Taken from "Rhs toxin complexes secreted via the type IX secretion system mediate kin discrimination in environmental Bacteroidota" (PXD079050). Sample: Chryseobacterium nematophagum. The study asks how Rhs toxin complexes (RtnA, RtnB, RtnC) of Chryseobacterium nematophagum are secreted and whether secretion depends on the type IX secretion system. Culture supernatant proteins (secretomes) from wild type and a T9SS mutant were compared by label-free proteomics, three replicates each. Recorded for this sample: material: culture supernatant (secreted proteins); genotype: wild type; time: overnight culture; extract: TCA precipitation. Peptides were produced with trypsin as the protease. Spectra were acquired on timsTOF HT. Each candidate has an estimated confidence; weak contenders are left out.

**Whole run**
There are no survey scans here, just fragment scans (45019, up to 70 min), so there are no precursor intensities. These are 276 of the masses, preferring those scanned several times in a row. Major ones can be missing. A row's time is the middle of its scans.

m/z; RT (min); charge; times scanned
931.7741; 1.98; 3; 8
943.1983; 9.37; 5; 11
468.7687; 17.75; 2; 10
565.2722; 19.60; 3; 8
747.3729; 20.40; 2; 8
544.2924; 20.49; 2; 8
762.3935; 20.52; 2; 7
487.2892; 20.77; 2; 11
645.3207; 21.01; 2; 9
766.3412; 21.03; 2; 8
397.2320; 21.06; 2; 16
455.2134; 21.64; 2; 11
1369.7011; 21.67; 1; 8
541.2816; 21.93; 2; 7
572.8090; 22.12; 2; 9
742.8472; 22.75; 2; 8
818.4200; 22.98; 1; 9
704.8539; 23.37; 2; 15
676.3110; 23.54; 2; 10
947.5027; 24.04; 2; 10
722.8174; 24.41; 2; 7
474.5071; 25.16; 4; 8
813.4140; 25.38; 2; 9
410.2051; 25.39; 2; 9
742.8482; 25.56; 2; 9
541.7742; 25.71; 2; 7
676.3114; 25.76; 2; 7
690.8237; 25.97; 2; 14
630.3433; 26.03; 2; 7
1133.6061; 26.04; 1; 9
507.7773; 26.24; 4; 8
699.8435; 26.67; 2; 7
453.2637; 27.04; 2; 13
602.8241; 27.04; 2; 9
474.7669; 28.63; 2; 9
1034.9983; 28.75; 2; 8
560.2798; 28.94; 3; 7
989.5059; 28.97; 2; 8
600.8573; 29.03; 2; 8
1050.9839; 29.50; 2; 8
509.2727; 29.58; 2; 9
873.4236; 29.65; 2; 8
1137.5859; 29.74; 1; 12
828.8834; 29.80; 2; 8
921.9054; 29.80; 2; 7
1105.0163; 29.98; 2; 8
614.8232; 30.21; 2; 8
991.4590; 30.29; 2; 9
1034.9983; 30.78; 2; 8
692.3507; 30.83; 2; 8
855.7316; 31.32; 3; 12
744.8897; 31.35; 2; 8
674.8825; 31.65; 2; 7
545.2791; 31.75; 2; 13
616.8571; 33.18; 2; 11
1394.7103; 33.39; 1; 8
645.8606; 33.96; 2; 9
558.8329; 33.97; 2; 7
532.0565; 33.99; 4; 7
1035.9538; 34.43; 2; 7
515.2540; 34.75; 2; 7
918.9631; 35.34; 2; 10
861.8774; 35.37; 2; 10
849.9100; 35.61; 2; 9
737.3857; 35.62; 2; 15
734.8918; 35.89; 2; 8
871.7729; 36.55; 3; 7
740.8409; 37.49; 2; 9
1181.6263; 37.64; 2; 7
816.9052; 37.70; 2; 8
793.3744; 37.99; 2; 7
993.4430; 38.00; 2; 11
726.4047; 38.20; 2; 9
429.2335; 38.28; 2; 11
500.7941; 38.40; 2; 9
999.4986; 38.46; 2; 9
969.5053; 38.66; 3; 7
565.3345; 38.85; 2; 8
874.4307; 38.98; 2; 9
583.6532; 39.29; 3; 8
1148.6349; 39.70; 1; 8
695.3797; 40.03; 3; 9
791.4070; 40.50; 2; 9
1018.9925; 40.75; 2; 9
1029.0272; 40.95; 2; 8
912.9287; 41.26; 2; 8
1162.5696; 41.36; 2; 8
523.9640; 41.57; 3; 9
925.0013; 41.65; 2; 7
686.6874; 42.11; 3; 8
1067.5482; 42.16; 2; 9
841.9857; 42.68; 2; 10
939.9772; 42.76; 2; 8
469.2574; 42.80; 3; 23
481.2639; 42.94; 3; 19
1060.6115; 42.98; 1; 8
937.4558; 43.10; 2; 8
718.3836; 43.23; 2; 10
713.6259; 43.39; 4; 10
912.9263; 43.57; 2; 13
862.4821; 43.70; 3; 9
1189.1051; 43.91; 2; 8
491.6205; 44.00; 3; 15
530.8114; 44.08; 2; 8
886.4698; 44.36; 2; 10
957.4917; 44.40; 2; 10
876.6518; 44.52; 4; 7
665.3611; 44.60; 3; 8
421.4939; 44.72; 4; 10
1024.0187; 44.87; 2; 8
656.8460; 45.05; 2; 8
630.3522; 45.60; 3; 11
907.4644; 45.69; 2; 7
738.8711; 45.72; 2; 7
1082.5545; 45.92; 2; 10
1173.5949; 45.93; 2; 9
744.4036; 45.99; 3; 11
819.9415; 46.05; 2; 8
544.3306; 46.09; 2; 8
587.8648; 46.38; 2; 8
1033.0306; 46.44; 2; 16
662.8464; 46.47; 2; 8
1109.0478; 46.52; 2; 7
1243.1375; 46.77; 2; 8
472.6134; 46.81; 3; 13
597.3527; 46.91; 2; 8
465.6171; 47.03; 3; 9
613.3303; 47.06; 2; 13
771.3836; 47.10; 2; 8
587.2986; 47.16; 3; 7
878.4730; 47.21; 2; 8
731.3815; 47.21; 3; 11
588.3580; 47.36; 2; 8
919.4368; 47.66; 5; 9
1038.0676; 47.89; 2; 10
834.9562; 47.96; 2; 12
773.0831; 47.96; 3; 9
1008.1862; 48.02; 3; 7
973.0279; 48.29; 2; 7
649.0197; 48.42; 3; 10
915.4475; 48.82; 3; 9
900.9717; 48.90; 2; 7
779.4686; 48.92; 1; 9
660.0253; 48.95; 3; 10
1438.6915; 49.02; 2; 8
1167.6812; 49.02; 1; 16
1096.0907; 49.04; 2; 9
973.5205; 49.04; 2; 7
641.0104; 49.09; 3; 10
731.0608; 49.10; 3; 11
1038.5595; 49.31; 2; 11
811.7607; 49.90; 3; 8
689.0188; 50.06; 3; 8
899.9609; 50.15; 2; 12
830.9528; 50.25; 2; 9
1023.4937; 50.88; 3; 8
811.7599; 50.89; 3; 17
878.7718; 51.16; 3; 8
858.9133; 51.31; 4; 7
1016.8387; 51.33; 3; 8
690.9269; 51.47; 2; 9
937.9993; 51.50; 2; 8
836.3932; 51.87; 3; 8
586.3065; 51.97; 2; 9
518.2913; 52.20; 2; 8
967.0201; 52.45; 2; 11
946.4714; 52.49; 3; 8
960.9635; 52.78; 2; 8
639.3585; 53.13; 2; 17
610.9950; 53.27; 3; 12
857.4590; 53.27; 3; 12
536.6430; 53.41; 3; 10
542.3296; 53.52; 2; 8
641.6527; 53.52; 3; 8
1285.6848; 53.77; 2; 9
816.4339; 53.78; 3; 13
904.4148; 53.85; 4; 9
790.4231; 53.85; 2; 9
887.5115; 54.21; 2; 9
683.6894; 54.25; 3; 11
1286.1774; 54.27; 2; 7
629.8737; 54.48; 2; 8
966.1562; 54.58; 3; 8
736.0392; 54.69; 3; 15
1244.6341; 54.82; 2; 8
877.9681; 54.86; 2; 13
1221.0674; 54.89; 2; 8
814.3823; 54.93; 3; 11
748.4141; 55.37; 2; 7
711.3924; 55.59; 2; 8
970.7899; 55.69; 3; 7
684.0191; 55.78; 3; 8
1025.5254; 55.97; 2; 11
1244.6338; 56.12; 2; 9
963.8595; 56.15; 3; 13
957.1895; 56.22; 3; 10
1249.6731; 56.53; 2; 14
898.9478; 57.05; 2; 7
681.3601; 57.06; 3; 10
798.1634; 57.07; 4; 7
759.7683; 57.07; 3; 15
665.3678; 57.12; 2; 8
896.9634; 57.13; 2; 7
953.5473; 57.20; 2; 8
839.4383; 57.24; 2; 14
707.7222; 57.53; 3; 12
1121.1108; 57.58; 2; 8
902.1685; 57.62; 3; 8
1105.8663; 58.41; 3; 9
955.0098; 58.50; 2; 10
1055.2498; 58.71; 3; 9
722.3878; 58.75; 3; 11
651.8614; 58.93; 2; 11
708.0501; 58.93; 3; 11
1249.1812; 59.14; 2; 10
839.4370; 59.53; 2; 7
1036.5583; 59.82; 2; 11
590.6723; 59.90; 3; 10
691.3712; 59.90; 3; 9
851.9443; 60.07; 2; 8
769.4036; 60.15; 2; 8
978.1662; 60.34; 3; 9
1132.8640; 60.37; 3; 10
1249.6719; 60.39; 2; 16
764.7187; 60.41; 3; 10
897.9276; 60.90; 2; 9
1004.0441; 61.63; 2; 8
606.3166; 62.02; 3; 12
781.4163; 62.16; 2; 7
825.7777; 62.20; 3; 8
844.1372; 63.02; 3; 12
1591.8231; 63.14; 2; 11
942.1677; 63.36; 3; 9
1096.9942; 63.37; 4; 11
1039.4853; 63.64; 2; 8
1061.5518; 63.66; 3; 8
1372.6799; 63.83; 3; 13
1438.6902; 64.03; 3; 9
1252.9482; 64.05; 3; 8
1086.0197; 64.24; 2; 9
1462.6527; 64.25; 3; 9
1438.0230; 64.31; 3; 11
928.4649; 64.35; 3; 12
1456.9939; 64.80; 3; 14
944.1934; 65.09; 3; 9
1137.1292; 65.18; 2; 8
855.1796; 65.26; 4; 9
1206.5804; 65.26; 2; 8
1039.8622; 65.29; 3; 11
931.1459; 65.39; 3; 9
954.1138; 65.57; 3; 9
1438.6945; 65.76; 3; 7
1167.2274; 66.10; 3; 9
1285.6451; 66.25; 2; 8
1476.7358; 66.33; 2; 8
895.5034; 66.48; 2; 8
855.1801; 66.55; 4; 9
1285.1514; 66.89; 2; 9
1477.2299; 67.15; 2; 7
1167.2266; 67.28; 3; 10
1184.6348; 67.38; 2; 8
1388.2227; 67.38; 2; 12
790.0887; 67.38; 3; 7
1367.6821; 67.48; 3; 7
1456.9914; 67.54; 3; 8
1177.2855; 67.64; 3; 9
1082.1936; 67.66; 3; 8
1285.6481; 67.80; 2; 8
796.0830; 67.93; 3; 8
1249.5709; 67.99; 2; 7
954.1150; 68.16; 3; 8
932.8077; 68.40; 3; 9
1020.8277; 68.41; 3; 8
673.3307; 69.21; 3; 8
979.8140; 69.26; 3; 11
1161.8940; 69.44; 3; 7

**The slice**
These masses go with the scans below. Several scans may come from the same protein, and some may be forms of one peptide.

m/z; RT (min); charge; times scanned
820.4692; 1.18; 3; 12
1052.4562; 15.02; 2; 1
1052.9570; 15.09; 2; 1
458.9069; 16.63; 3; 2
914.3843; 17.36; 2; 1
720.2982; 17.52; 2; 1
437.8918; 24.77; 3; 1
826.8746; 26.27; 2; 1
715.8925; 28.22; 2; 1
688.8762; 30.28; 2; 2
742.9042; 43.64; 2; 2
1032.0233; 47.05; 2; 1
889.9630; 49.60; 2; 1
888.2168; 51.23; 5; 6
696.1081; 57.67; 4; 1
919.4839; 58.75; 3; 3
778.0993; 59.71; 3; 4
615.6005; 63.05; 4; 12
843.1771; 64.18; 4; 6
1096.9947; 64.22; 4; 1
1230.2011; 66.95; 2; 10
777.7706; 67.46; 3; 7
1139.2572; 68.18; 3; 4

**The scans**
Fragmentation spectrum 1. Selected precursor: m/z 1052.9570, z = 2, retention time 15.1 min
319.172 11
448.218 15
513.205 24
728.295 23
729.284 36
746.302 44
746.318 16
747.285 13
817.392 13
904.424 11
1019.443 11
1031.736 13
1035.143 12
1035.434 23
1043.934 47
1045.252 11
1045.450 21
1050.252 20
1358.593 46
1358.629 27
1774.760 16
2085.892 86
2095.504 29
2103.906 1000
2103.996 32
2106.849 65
Assignments:
319.172 y3
513.205 b5-H2O
728.295 b7-H2O
729.284 b7-NH3
746.302 b7
817.392 y7
904.424 y8
1019.443 y9
1043.934 precursor-NH3++
1358.593 y12
1774.760 y16
2103.906 precursor
Candidate peptides:
  NNTSNSQPQNN(deam)SNQQQSGR as its M+1 isotope - probable
Protein: Translation initiation factor IF-2 (D1632_09330, A0A3M7LAM7)

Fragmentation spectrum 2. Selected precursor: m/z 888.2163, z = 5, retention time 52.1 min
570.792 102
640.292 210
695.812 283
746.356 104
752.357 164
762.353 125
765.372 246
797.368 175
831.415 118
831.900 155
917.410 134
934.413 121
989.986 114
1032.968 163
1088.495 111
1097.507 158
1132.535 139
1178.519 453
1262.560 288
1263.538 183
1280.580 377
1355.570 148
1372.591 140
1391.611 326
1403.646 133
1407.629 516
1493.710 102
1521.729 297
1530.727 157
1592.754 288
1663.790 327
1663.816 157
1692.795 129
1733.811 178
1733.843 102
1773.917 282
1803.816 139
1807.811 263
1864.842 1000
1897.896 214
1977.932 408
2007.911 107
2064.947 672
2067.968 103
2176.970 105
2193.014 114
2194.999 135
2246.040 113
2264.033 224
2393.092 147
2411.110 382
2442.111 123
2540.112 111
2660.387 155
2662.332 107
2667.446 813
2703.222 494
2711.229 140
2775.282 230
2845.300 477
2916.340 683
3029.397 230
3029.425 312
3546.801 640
Assignments: none made
Candidate peptides: no reliable match

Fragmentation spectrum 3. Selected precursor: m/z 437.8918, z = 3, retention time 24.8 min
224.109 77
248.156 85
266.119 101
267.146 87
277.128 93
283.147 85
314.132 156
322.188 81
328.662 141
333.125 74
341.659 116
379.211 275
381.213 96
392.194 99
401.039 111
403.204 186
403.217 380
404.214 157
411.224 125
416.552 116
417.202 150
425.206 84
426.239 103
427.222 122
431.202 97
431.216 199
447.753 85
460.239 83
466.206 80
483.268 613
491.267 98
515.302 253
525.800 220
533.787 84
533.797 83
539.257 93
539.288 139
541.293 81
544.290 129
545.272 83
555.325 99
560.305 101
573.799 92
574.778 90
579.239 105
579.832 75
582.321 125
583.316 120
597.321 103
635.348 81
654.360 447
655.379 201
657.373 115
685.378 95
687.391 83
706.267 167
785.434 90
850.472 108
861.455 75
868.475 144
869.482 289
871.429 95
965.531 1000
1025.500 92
Assignments:
248.156 y2
314.132 int(PSE)
411.224 y3
427.222 int(PSEL)
483.268 y8++
533.797 y9++
850.472 y7-H2O
868.475 y7
965.531 y8
Candidate peptides:
  MNTPSELKYTK - confident
Protein: Glycine cleavage system H protein (gcvH, A0A3M7LE55)

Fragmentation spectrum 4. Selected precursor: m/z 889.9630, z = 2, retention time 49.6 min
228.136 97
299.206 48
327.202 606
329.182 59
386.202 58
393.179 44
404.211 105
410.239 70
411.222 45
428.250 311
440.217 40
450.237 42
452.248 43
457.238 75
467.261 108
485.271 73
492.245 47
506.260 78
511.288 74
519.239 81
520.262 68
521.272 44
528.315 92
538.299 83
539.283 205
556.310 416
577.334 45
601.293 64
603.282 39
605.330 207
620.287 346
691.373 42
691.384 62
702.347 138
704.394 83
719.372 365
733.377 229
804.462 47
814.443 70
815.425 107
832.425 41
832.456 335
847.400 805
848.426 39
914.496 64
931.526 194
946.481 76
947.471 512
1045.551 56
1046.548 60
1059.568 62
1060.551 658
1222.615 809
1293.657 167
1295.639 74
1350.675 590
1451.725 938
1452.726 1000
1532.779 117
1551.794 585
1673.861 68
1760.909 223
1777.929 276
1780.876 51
Assignments:
228.136 b2
299.206 a3
327.202 b3
329.182 int(NIT)
386.202 y4-H2O
393.179 int(TGAY)
404.211 y4
410.239 b4-H2O
411.222 b4-NH3
428.250 b4
467.261 b5-H2O
485.271 b5
519.239 y5
521.272 y10-H2O++
528.315 a6
538.299 b6-H2O
539.283 b6-NH3
556.310 b6
620.287 y6
691.373 a7
702.347 b7-NH3
719.372 b7
733.377 y7
804.462 a8
814.443 b8-H2O
815.425 b8-NH3
832.456 b8
847.400 y8
914.496 b9-NH3
931.526 b9
946.481 y9
1045.551 b10
1046.548 b10 isotope
1059.568 y10
1222.615 y11
1293.657 y12
1350.675 y13
1451.725 y14
1452.726 y14 isotope
1532.779 y15-H2O
1777.929 precursor
Candidate peptides:
  NLVTGAYLVNITDEAGK as its M+1 isotope - possible
  NLVTGAYLVN(deam)ITDEAGK - unlikely
Deamidation and a 13C precursor both add about 1 Da.
Protein: T9SS C-terminal target domain-containing protein (D1632_00030, A0A3M7LGI3)

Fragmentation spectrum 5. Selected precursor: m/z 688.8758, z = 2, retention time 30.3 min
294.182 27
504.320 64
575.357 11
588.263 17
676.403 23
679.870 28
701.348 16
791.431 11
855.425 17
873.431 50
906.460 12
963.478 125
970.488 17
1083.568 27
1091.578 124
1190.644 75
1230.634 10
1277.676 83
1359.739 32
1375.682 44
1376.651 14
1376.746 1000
Assignments:
294.182 y2
504.320 y4
575.357 y5
676.403 y6
679.870 precursor-H2O++
701.348 b7
791.431 y7
855.425 b9-H2O
873.431 b9
906.460 y8
963.478 y9
970.488 b10
1083.568 b11
1091.578 y10
1190.644 y11
1230.634 b12
1277.676 y12
1376.746 precursor
Candidate peptides:
  VSVKGDDTAPIFK - confident
Protein: Glutathione peroxidase (D1632_11630, A0A3M7L8D3)

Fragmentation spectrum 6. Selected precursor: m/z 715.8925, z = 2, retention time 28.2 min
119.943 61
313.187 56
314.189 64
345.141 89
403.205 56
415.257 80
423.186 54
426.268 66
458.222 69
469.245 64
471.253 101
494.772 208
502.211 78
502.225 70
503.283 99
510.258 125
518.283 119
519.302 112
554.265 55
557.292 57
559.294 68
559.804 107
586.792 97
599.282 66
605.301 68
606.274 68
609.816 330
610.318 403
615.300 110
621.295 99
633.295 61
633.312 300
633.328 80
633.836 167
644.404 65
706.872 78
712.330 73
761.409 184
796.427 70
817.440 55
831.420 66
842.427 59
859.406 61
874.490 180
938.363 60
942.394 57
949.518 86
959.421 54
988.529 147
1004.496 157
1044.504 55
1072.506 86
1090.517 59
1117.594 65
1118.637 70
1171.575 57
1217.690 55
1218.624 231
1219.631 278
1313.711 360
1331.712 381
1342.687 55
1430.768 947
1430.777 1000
Assignments:
345.141 int(TEN)
494.772 y8++
518.283 y4
557.292 b5
559.294 y9++
609.816 y10++
610.318 y10++ isotope
615.300 y5-H2O
633.312 y5
633.836 b11-H2O++
761.409 y6
874.490 y7
988.529 y8
1117.594 y9
1171.575 b10
1218.624 y10
1219.631 y10 isotope
1313.711 y11-H2O
1331.712 y11
1430.777 precursor
Candidate peptides:
  VLTENIKDEELK - confident
Protein: tRNA-(Ms[2]io[6]A)-hydroxylase (D1631_03930, A0A3M7TC54)

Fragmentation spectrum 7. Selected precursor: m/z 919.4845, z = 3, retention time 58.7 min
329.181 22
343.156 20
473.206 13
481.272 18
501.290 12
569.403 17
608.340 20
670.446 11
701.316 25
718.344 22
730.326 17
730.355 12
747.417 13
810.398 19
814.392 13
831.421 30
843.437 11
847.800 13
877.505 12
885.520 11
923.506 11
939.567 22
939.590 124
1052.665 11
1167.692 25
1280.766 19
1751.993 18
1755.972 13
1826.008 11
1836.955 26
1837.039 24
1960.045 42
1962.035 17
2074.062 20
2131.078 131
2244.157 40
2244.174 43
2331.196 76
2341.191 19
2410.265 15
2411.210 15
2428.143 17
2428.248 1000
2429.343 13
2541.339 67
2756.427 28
Assignments:
329.181 b3
608.340 b6-H2O
747.417 y7
1826.008 y18-H2O
2074.062 y20
2131.078 y21
2244.157 y22
2331.196 y23
2410.265 y24-H2O
2411.210 y24-NH3
2428.248 y24
2541.339 y25
2756.427 precursor
Candidate peptides:
  TNIPSLGDDSGLVVEALDGRPGIFSAR - probable
Protein: dITP/XTP pyrophosphatase (rdgB, A0A3M7L966)

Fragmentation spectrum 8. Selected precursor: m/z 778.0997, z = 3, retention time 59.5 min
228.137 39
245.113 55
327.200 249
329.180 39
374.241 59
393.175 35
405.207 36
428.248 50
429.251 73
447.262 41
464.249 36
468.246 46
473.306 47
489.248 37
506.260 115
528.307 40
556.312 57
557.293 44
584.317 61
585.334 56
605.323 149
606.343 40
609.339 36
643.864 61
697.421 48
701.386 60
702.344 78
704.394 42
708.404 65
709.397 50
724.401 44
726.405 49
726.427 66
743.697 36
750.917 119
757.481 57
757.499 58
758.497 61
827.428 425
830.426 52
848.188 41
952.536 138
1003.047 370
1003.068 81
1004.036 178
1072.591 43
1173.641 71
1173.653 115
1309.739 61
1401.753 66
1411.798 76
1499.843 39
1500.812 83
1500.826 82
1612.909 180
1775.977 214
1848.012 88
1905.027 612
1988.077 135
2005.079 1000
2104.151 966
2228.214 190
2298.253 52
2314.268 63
Assignments:
228.137 b2
327.200 b3
329.180 int(NIT)
374.241 y3
393.175 int(TGAY)
428.248 b4
447.262 int(AYLV)
468.246 b5-NH3
473.306 y4
556.312 b6
643.864 y12++
702.344 b7-NH3
757.499 y7
758.497 y7 isotope
952.536 y18++
1003.047 y19++
1072.591 y10
1173.653 y11
1499.843 y14
1612.909 y15
1775.977 y16
1988.077 y19-NH3
2005.079 y19
2104.151 y20
Candidate peptides:
  NLVTGAYLVNITDEAGKVVLNK as its M+1 isotope - likely
  NLVTGAYLVN(deam)ITDEAGKVVLNK - unlikely
Protein: T9SS C-terminal target domain-containing protein (D1632_00030, A0A3M7LGI3)

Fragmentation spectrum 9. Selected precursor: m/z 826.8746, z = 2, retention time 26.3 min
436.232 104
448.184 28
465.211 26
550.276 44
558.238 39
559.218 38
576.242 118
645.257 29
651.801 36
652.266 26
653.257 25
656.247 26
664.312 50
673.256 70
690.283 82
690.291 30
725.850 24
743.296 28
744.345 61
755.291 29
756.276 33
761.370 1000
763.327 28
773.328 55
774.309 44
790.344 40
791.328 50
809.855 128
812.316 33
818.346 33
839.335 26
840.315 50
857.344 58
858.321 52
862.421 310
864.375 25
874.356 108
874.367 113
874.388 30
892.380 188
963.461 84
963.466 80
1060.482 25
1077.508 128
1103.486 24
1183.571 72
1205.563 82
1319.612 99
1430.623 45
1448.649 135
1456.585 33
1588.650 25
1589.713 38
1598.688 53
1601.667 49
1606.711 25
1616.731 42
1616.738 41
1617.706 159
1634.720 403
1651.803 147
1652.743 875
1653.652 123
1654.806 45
Assignments:
436.232 y4
448.184 b4
550.276 y5
558.238 b5-H2O
559.218 b5-NH3
576.242 b5
651.801 y12-NH3++
664.312 y6
673.256 b6-NH3
690.283 b6
744.345 y7-NH3
761.370 y7
773.328 b7-H2O
774.309 b7-NH3
791.328 b7
862.421 y8
874.367 b8-H2O
892.380 b8
963.466 y9
1060.482 y10-NH3
1077.508 y10
1103.486 b10
1205.563 y11
1319.612 y12
1430.623 y13-H2O
1448.649 y13
1652.743 precursor
Candidate peptides:
  GFENQNTTPNNGGFR - confident
Protein: Translation initiation factor IF-2 (D1632_09330, A0A3M7LAM7)

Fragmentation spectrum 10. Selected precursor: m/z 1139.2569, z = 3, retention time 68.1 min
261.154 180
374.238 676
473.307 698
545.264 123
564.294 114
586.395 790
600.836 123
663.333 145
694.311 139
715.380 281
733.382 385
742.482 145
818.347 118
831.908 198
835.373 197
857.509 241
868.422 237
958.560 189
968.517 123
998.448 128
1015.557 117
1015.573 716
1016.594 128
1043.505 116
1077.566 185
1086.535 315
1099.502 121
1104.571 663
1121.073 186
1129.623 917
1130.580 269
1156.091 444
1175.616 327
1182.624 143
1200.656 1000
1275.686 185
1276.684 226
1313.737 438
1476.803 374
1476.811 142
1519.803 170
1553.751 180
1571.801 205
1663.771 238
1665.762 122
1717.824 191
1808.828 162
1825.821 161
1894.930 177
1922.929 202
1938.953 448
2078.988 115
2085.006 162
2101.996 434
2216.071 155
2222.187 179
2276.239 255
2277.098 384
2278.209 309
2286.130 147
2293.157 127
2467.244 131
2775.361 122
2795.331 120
Assignments: none made
Candidate peptides: none found
Some peaks fit a peptide that may have been co-isolated: VFSQTGLTNGVAVNNC(cam)YLYLANGTDGVIVLNK, charge 3, m/z 1138.92; its peaks: y2 261.154, y3 374.238, y4 473.307, y5 586.395, y7 742.482, y8 857.509, y9 958.560, y10 1015.573, b11 1104.571, y11 1129.623, y12 1200.656, y13 1313.737, y14 1476.803, b19 2101.996, b21 2286.130

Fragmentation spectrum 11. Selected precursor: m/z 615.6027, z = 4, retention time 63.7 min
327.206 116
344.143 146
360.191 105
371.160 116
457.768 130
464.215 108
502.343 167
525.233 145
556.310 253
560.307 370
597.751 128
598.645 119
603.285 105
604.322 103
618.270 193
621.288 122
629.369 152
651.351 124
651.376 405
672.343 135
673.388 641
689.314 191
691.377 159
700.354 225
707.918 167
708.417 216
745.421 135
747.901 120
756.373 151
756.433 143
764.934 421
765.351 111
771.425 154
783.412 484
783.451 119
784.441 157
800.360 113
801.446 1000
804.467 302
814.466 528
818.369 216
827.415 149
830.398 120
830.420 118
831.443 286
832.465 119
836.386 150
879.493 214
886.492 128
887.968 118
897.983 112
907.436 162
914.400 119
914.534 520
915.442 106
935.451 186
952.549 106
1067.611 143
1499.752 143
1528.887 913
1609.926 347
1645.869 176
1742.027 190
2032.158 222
Assignments:
327.206 b3
502.343 y4
556.310 b6
651.376 y12++
707.918 y13++
708.417 y13++ isotope
756.433 y14-NH3++
764.934 y14++
804.467 a8
814.466 y15++
832.465 b8
952.549 y17++
1528.887 y14
1609.926 y15-H2O
2032.158 y19
Candidate peptides:
  NLVTGAYLVNITDEAGKVVLNKK - probable
Protein: T9SS C-terminal target domain-containing protein (D1632_00030, A0A3M7LGI3)

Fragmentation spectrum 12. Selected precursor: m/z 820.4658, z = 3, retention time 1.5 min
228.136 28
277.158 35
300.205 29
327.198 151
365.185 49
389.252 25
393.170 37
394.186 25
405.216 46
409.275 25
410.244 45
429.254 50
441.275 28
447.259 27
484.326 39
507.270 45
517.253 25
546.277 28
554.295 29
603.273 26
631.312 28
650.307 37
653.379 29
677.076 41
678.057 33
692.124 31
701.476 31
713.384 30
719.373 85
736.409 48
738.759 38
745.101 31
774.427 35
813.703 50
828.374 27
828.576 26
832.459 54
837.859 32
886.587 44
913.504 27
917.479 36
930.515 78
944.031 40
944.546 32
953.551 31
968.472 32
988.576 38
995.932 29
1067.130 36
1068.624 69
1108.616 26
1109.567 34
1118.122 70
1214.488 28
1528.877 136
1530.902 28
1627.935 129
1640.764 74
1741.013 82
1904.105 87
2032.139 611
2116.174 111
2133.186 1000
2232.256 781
The same neutral mass as scan 11, at another charge, but 62 min earlier. Shared peaks include scan 11's b3, b8, y14 and y19.
Assignments:
228.136 b2
327.198 b3
389.252 y3
405.216 int(GAYL)
410.244 b4-H2O
447.259 int(AYLV)
484.326 y4-H2O
719.373 b7
828.576 y7
832.459 b8
913.504 b9-H2O
944.031 y17-NH3++
1068.624 y10-NH3
1528.877 y14
1627.935 y15
1741.013 y16
1904.105 y17
2032.139 y19
2116.174 y20-NH3
2133.186 y20
2232.256 y21
Candidate peptides:
  NLVTGAYLVNITDEAGKVVLNKK - probable
Protein: T9SS C-terminal target domain-containing protein (D1632_00030, A0A3M7LGI3)

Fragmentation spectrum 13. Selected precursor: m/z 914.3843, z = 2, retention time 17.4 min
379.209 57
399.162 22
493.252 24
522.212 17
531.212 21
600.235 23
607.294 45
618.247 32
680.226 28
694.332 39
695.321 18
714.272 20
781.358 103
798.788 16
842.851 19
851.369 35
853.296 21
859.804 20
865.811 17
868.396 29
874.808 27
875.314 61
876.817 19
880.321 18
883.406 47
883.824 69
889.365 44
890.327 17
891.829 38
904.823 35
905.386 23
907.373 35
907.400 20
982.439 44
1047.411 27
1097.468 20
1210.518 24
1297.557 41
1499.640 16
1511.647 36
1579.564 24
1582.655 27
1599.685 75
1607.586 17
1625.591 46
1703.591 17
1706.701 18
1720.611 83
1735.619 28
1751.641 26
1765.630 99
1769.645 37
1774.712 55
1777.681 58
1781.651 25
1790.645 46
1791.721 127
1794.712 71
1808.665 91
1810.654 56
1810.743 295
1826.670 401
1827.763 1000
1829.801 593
Assignments:
379.209 y3
399.162 b4-H2O
493.252 y4
531.212 b5
600.235 b6-H2O
607.294 y5
618.247 b6
694.332 y6
714.272 b7-H2O
781.358 y7
851.369 y8-NH3
868.396 y8
905.386 precursor-H2O++
982.439 y9
1047.411 b10
1210.518 y11
1297.557 y12
1582.655 y15-NH3
1599.685 y15
1827.763 precursor
Candidate peptides:
  NNSTNSNNNSSSNNGFR - confident
Protein: Translation initiation factor IF-2 (D1632_09330, A0A3M7LAM7)

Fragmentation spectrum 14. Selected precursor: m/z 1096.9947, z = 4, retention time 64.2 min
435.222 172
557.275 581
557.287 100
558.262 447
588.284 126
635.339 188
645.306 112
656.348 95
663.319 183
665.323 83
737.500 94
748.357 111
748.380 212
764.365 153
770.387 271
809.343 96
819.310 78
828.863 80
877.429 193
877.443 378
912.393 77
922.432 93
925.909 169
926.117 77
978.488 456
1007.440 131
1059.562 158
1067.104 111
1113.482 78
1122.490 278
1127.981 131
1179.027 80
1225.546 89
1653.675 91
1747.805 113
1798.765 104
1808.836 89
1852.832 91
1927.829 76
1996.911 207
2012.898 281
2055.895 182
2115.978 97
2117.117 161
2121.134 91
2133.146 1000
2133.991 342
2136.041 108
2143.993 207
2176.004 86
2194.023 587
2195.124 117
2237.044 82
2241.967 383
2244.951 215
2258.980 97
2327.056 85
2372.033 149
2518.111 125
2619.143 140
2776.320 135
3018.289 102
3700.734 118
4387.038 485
Assignments: none made
Candidate peptides: no peptide assigned

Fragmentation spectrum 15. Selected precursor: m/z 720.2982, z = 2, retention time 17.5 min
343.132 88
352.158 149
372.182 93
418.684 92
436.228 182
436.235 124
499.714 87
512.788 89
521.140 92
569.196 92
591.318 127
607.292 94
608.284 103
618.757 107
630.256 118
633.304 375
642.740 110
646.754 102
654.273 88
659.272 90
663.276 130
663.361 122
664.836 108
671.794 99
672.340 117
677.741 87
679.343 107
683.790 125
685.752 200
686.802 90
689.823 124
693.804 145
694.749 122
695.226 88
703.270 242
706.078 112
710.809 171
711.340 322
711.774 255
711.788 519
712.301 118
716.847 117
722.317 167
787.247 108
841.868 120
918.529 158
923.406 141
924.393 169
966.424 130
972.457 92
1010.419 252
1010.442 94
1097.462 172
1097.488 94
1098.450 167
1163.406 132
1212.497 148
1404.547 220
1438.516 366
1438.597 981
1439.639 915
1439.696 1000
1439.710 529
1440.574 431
Assignments:
343.132 b3
418.684 y8++
436.228 y4
607.292 y6
654.273 y13-H2O++
663.276 y13++
711.788 precursor-NH3++
722.317 y7
923.406 y9
1010.419 y10
1097.462 y11
Candidate peptides:
  NNNSSSNN(deam)GNGGFR - likely
  NNNSSSNNGN(deam)GGFR - unlikely
The fragments leave the site open.
Protein: Translation initiation factor IF-2 (D1632_09330, A0A3M7LAM7)

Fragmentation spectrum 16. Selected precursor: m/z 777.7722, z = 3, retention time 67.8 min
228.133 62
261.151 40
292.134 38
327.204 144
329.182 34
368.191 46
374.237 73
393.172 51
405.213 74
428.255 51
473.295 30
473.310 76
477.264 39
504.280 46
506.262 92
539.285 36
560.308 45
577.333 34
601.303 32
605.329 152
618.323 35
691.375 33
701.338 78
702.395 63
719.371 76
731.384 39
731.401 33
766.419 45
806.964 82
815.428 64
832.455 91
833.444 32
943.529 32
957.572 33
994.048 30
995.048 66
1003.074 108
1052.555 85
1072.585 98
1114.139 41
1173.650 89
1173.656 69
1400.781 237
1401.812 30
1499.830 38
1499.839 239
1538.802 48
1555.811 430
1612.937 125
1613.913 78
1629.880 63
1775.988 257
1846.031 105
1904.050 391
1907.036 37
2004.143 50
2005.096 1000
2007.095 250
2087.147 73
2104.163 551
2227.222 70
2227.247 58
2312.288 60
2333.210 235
Relative to scan 12, the neutral mass is about 128.08 Da lighter. Shared peaks include that scan's b2, b3, b7 and b8. Shifted by that mass: scan 12's y14 to 1400.781 (y13 here), y15 to 1499.839 (y14 here), y16 to 1612.937 (y15 here), y17 to 1775.988 (y16 here), y19 to 1904.050 (y18 here).
Assignments:
228.133 b2
261.151 y2
327.204 b3
329.182 int(NIT)
374.237 y3
405.213 int(GAYL)
428.255 b4
473.310 y4
539.285 b6-NH3
691.375 a7
719.371 b7
806.964 y15++
815.428 b8-NH3
832.455 b8
943.529 y18-H2O++
957.572 y9
994.048 y19-H2O++
1072.585 y10
1173.650 y11
1400.781 y13
1499.839 y14
1612.937 y15
1775.988 y16
1904.050 y18
2005.096 y19
2087.147 y20-NH3
2104.163 y20
Candidate peptides:
  NLVTGAYLVNITDEAGKVVLNK - confident
Protein: T9SS C-terminal target domain-containing protein (D1632_00030, A0A3M7LGI3)

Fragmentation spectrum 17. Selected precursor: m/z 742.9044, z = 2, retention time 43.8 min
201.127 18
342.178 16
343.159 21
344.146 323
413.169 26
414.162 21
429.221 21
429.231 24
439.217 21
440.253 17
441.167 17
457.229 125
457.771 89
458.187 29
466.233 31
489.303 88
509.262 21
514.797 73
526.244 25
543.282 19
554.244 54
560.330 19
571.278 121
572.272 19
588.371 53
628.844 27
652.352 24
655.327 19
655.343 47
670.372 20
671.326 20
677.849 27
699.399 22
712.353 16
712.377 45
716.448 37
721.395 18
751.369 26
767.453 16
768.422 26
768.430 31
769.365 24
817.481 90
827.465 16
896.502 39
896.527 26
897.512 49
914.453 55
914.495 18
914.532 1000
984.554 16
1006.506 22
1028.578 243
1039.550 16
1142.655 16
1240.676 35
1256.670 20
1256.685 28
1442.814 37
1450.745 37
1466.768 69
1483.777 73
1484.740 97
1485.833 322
Assignments: none made
Candidate peptides: no confident match

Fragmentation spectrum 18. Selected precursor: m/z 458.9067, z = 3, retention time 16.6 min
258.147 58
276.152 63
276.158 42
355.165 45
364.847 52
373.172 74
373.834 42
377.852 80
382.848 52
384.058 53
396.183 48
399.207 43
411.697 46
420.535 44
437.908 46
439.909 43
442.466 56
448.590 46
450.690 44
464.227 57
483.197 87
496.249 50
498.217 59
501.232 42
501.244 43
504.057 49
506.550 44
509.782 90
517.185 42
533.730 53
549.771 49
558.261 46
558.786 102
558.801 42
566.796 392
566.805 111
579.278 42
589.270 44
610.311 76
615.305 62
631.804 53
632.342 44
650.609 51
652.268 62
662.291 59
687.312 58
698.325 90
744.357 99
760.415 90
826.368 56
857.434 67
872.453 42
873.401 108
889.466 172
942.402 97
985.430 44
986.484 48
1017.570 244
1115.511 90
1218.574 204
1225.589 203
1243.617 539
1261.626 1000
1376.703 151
Assignments:
258.147 y2-H2O
276.158 y2
355.165 int(EDK-H2O)
373.172 int(EDK)
501.232 int(ENKE)
566.796 y9++
615.305 b5
760.415 y6
857.434 b7
872.453 y7-NH3
889.466 y7
986.484 b8
1017.570 y8
1243.617 y10-H2O
1261.626 y10
Candidate peptides:
  IEDKENKEIEK - confident
Protein: Glycine--tRNA ligase (glyQS, A0A3M7TDB9)

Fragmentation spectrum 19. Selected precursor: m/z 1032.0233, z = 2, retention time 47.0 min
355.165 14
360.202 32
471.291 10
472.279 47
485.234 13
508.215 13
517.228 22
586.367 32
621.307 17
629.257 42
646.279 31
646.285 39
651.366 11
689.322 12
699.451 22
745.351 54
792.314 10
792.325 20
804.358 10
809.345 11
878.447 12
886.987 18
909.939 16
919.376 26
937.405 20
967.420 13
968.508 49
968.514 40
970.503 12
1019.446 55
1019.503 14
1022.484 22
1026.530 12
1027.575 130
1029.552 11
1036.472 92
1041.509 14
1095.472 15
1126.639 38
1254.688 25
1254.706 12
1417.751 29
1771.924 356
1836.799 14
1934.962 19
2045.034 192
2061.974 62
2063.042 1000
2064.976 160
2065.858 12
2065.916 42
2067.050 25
Assignments:
360.202 y3
586.367 y5
629.257 b6-NH3
646.285 b6
699.451 y6
792.325 b7-NH3
809.345 b7
937.405 b8
1019.446 b9-NH3
1027.575 y9
1036.472 b9
1126.639 y10
1254.706 y11
1417.751 y12
1771.924 y16
1934.962 y17
2063.042 precursor
Candidate peptides:
  QYPAGEYQVPC(cam)ALIIGQR - confident
Protein: 2,3,4,5-tetrahydropyridine-2,6-dicarboxylate N-succinyltransferase (D1632_10900, A0A3M7LCY1)

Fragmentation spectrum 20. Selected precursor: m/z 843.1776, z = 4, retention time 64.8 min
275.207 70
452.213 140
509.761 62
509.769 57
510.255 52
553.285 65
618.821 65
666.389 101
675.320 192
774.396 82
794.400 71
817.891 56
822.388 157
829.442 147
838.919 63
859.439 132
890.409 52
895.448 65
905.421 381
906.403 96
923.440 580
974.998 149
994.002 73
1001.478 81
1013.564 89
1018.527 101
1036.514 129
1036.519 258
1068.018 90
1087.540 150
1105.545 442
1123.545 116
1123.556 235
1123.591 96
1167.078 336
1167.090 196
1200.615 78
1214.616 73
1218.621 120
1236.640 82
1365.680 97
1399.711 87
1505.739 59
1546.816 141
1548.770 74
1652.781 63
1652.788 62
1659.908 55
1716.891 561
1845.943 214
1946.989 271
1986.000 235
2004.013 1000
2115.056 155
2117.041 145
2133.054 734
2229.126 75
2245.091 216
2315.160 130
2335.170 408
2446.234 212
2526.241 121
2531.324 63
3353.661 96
Assignments:
275.207 y2
509.761 b9-H2O++
510.255 b9-NH3++
553.285 b10-H2O++
618.821 b11++
666.389 y5
675.320 b6
817.891 b15-H2O++
822.388 b7
829.442 y6
905.421 b8-H2O
906.403 b8-NH3
923.440 b8
994.002 y18-NH3++
1013.564 y8
1018.527 b9-H2O
1036.519 b9
1105.545 b10-H2O
1123.556 b10
1167.090 y21++
1214.616 y22-H2O++
1218.621 b11-H2O
1236.640 b11
1365.680 b12
1399.711 y12
1505.739 b14-H2O
1546.816 y13
1652.788 b15
1716.891 y15
1845.943 y16
1946.989 y17
1986.000 y18-H2O
2004.013 y18
2115.056 y19-H2O
2133.054 y19
2229.126 y20-NH3
2315.160 y21-H2O
2446.234 y22
Candidate peptides:
  FREAGNFTISLEGTEGLFSNGQAIYLYDKK as its M+1 isotope - probable
Protein: T9SS C-terminal target domain-containing protein (D1632_04965, A0A3M7LFJ5)

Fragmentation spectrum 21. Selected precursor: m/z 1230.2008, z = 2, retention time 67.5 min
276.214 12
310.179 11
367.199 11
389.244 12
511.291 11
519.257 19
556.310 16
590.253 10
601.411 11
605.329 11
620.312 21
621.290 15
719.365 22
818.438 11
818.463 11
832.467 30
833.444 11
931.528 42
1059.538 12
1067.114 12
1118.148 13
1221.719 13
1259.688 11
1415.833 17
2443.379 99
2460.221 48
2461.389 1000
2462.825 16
The same neutral mass as scan 12, in a different charge state, but 66 min later. Shared peaks include that scan's b7, b8 and y3.
Assignments:
310.179 b3-NH3
389.244 y3
556.310 b6
601.411 y5
719.365 b7
832.467 b8
931.528 b9
1067.114 y20++
1259.688 b12
Candidate peptides:
  NLVTGAYLVNITDEAGKVVLNKK - probable
Protein: T9SS C-terminal target domain-containing protein (D1632_00030, A0A3M7LGI3)

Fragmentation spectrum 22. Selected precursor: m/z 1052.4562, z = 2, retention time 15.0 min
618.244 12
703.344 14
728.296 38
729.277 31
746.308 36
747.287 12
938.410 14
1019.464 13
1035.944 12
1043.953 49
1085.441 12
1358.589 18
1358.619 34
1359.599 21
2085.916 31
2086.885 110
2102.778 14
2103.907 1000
Assignments:
618.244 b6
703.344 y6
728.296 b7-H2O
729.277 b7-NH3
746.308 b7
938.410 y17++
1019.464 y9
1043.953 precursor-NH3++
1085.441 b10
1358.619 y12
2103.907 precursor
Candidate peptides:
  NNTSNSQPQNNSN(deam)QQQSGR - possible
  NNTSNSQPQNN(deam)SNQQQSGR - unlikely
The fragments leave the site open.
Protein: Translation initiation factor IF-2 (D1632_09330, A0A3M7LAM7), if the peptide is right

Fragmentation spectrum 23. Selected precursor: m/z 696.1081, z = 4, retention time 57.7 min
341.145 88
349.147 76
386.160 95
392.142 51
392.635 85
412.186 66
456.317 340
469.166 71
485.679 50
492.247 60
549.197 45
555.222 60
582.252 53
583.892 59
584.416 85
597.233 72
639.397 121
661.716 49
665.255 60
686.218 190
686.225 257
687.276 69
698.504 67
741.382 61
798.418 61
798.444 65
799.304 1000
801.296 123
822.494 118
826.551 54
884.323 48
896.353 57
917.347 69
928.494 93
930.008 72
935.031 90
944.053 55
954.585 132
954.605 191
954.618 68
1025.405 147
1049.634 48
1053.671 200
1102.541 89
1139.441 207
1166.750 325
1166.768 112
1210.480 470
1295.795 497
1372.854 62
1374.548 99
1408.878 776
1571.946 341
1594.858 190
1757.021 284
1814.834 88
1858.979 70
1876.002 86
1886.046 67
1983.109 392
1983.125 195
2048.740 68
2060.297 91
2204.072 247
Assignments:
341.145 int(PEN)
412.186 int(PENA)
456.317 y4
469.166 int(SDHE)
584.416 y5
597.233 b11-NH3++
639.397 y11-H2O++
661.716 y17+++
686.218 b6
687.276 b12++
799.304 b7
896.353 b8
935.031 y16-NH3++
954.605 y8
1025.405 b9
1053.671 y9
1139.441 b10
1166.750 y10
1210.480 b11
1295.795 y11
1408.878 y12
1571.946 y13
1757.021 y15
1886.046 y16
1983.109 y17
Candidate peptides:
  GC(cam)SDHEIPENAYIELVEQLKPIVK - confident
Protein: DUF2480 family protein (D1631_17490, A0A3M7L9F6)

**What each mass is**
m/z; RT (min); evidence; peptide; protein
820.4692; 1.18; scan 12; NLVTGAYLVNITDEAGKVVLNKK; T9SS C-terminal target domain-containing protein (A0A3M7LGI3)
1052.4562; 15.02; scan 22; NNTSNSQPQNNSN(deam)QQQSGR (only a guess); Translation initiation factor IF-2 (A0A3M7LAM7), if the peptide is right
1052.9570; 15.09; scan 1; NNTSNSQPQNN(deam)SNQQQSGR as its M+1 isotope; Translation initiation factor IF-2 (A0A3M7LAM7)
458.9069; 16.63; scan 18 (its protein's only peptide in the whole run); IEDKENKEIEK; glyQS (rests on one peptide)
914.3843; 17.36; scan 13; NNSTNSNNNSSSNNGFR; Translation initiation factor IF-2 (A0A3M7LAM7)
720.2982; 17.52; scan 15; NNNSSSNN(deam)GNGGFR (site uncertain); Translation initiation factor IF-2 (A0A3M7LAM7)
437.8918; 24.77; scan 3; MNTPSELKYTK; gcvH
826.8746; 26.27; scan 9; GFENQNTTPNNGGFR; Translation initiation factor IF-2 (A0A3M7LAM7)
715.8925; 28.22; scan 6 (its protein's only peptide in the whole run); VLTENIKDEELK; tRNA-(Ms[2]io[6]A)-hydroxylase (A0A3M7TC54) (rests on one peptide)
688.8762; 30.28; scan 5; VSVKGDDTAPIFK; Glutathione peroxidase (A0A3M7L8D3)
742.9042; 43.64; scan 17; unlabelled; -
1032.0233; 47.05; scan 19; QYPAGEYQVPC(cam)ALIIGQR; 2,3,4,5-tetrahydropyridine-2,6-dicarboxylate N-succinyltransferase (A0A3M7LCY1)
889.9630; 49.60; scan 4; NLVTGAYLVNITDEAGK as its M+1 isotope (uncertain); T9SS C-terminal target domain-containing protein (A0A3M7LGI3)
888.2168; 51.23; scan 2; unlabelled; -
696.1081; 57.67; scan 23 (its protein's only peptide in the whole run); GC(cam)SDHEIPENAYIELVEQLKPIVK; DUF2480 family protein (A0A3M7L9F6) (rests on one peptide)
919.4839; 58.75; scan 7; TNIPSLGDDSGLVVEALDGRPGIFSAR; rdgB
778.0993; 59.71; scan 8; NLVTGAYLVNITDEAGKVVLNK as its M+1 isotope (modification uncertain); T9SS C-terminal target domain-containing protein (A0A3M7LGI3)
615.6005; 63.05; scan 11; NLVTGAYLVNITDEAGKVVLNKK; T9SS C-terminal target domain-containing protein (A0A3M7LGI3)
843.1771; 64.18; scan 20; FREAGNFTISLEGTEGLFSNGQAIYLYDKK as its M+1 isotope; T9SS C-terminal target domain-containing protein (A0A3M7LFJ5)
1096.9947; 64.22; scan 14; unlabelled; -
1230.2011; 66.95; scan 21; NLVTGAYLVNITDEAGKVVLNKK; T9SS C-terminal target domain-containing protein (A0A3M7LGI3)
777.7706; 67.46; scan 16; NLVTGAYLVNITDEAGKVVLNK; T9SS C-terminal target domain-containing protein (A0A3M7LGI3)
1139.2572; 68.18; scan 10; unlabelled; -

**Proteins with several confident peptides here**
- Scans 1, 9, 13 and 15: 4 peptides of Translation initiation factor IF-2 (D1632_09330, A0A3M7LAM7). These scans cover residues 133-163, 170-184 and 218-236 of its 239 residues. Scan 22 may belong here too.
- Scans 4, 8, 11, 12, 16 and 21: 3 peptides of T9SS C-terminal target domain-containing protein (D1632_00030, A0A3M7LGI3). These scans cover residues 361-383 of its 388 residues.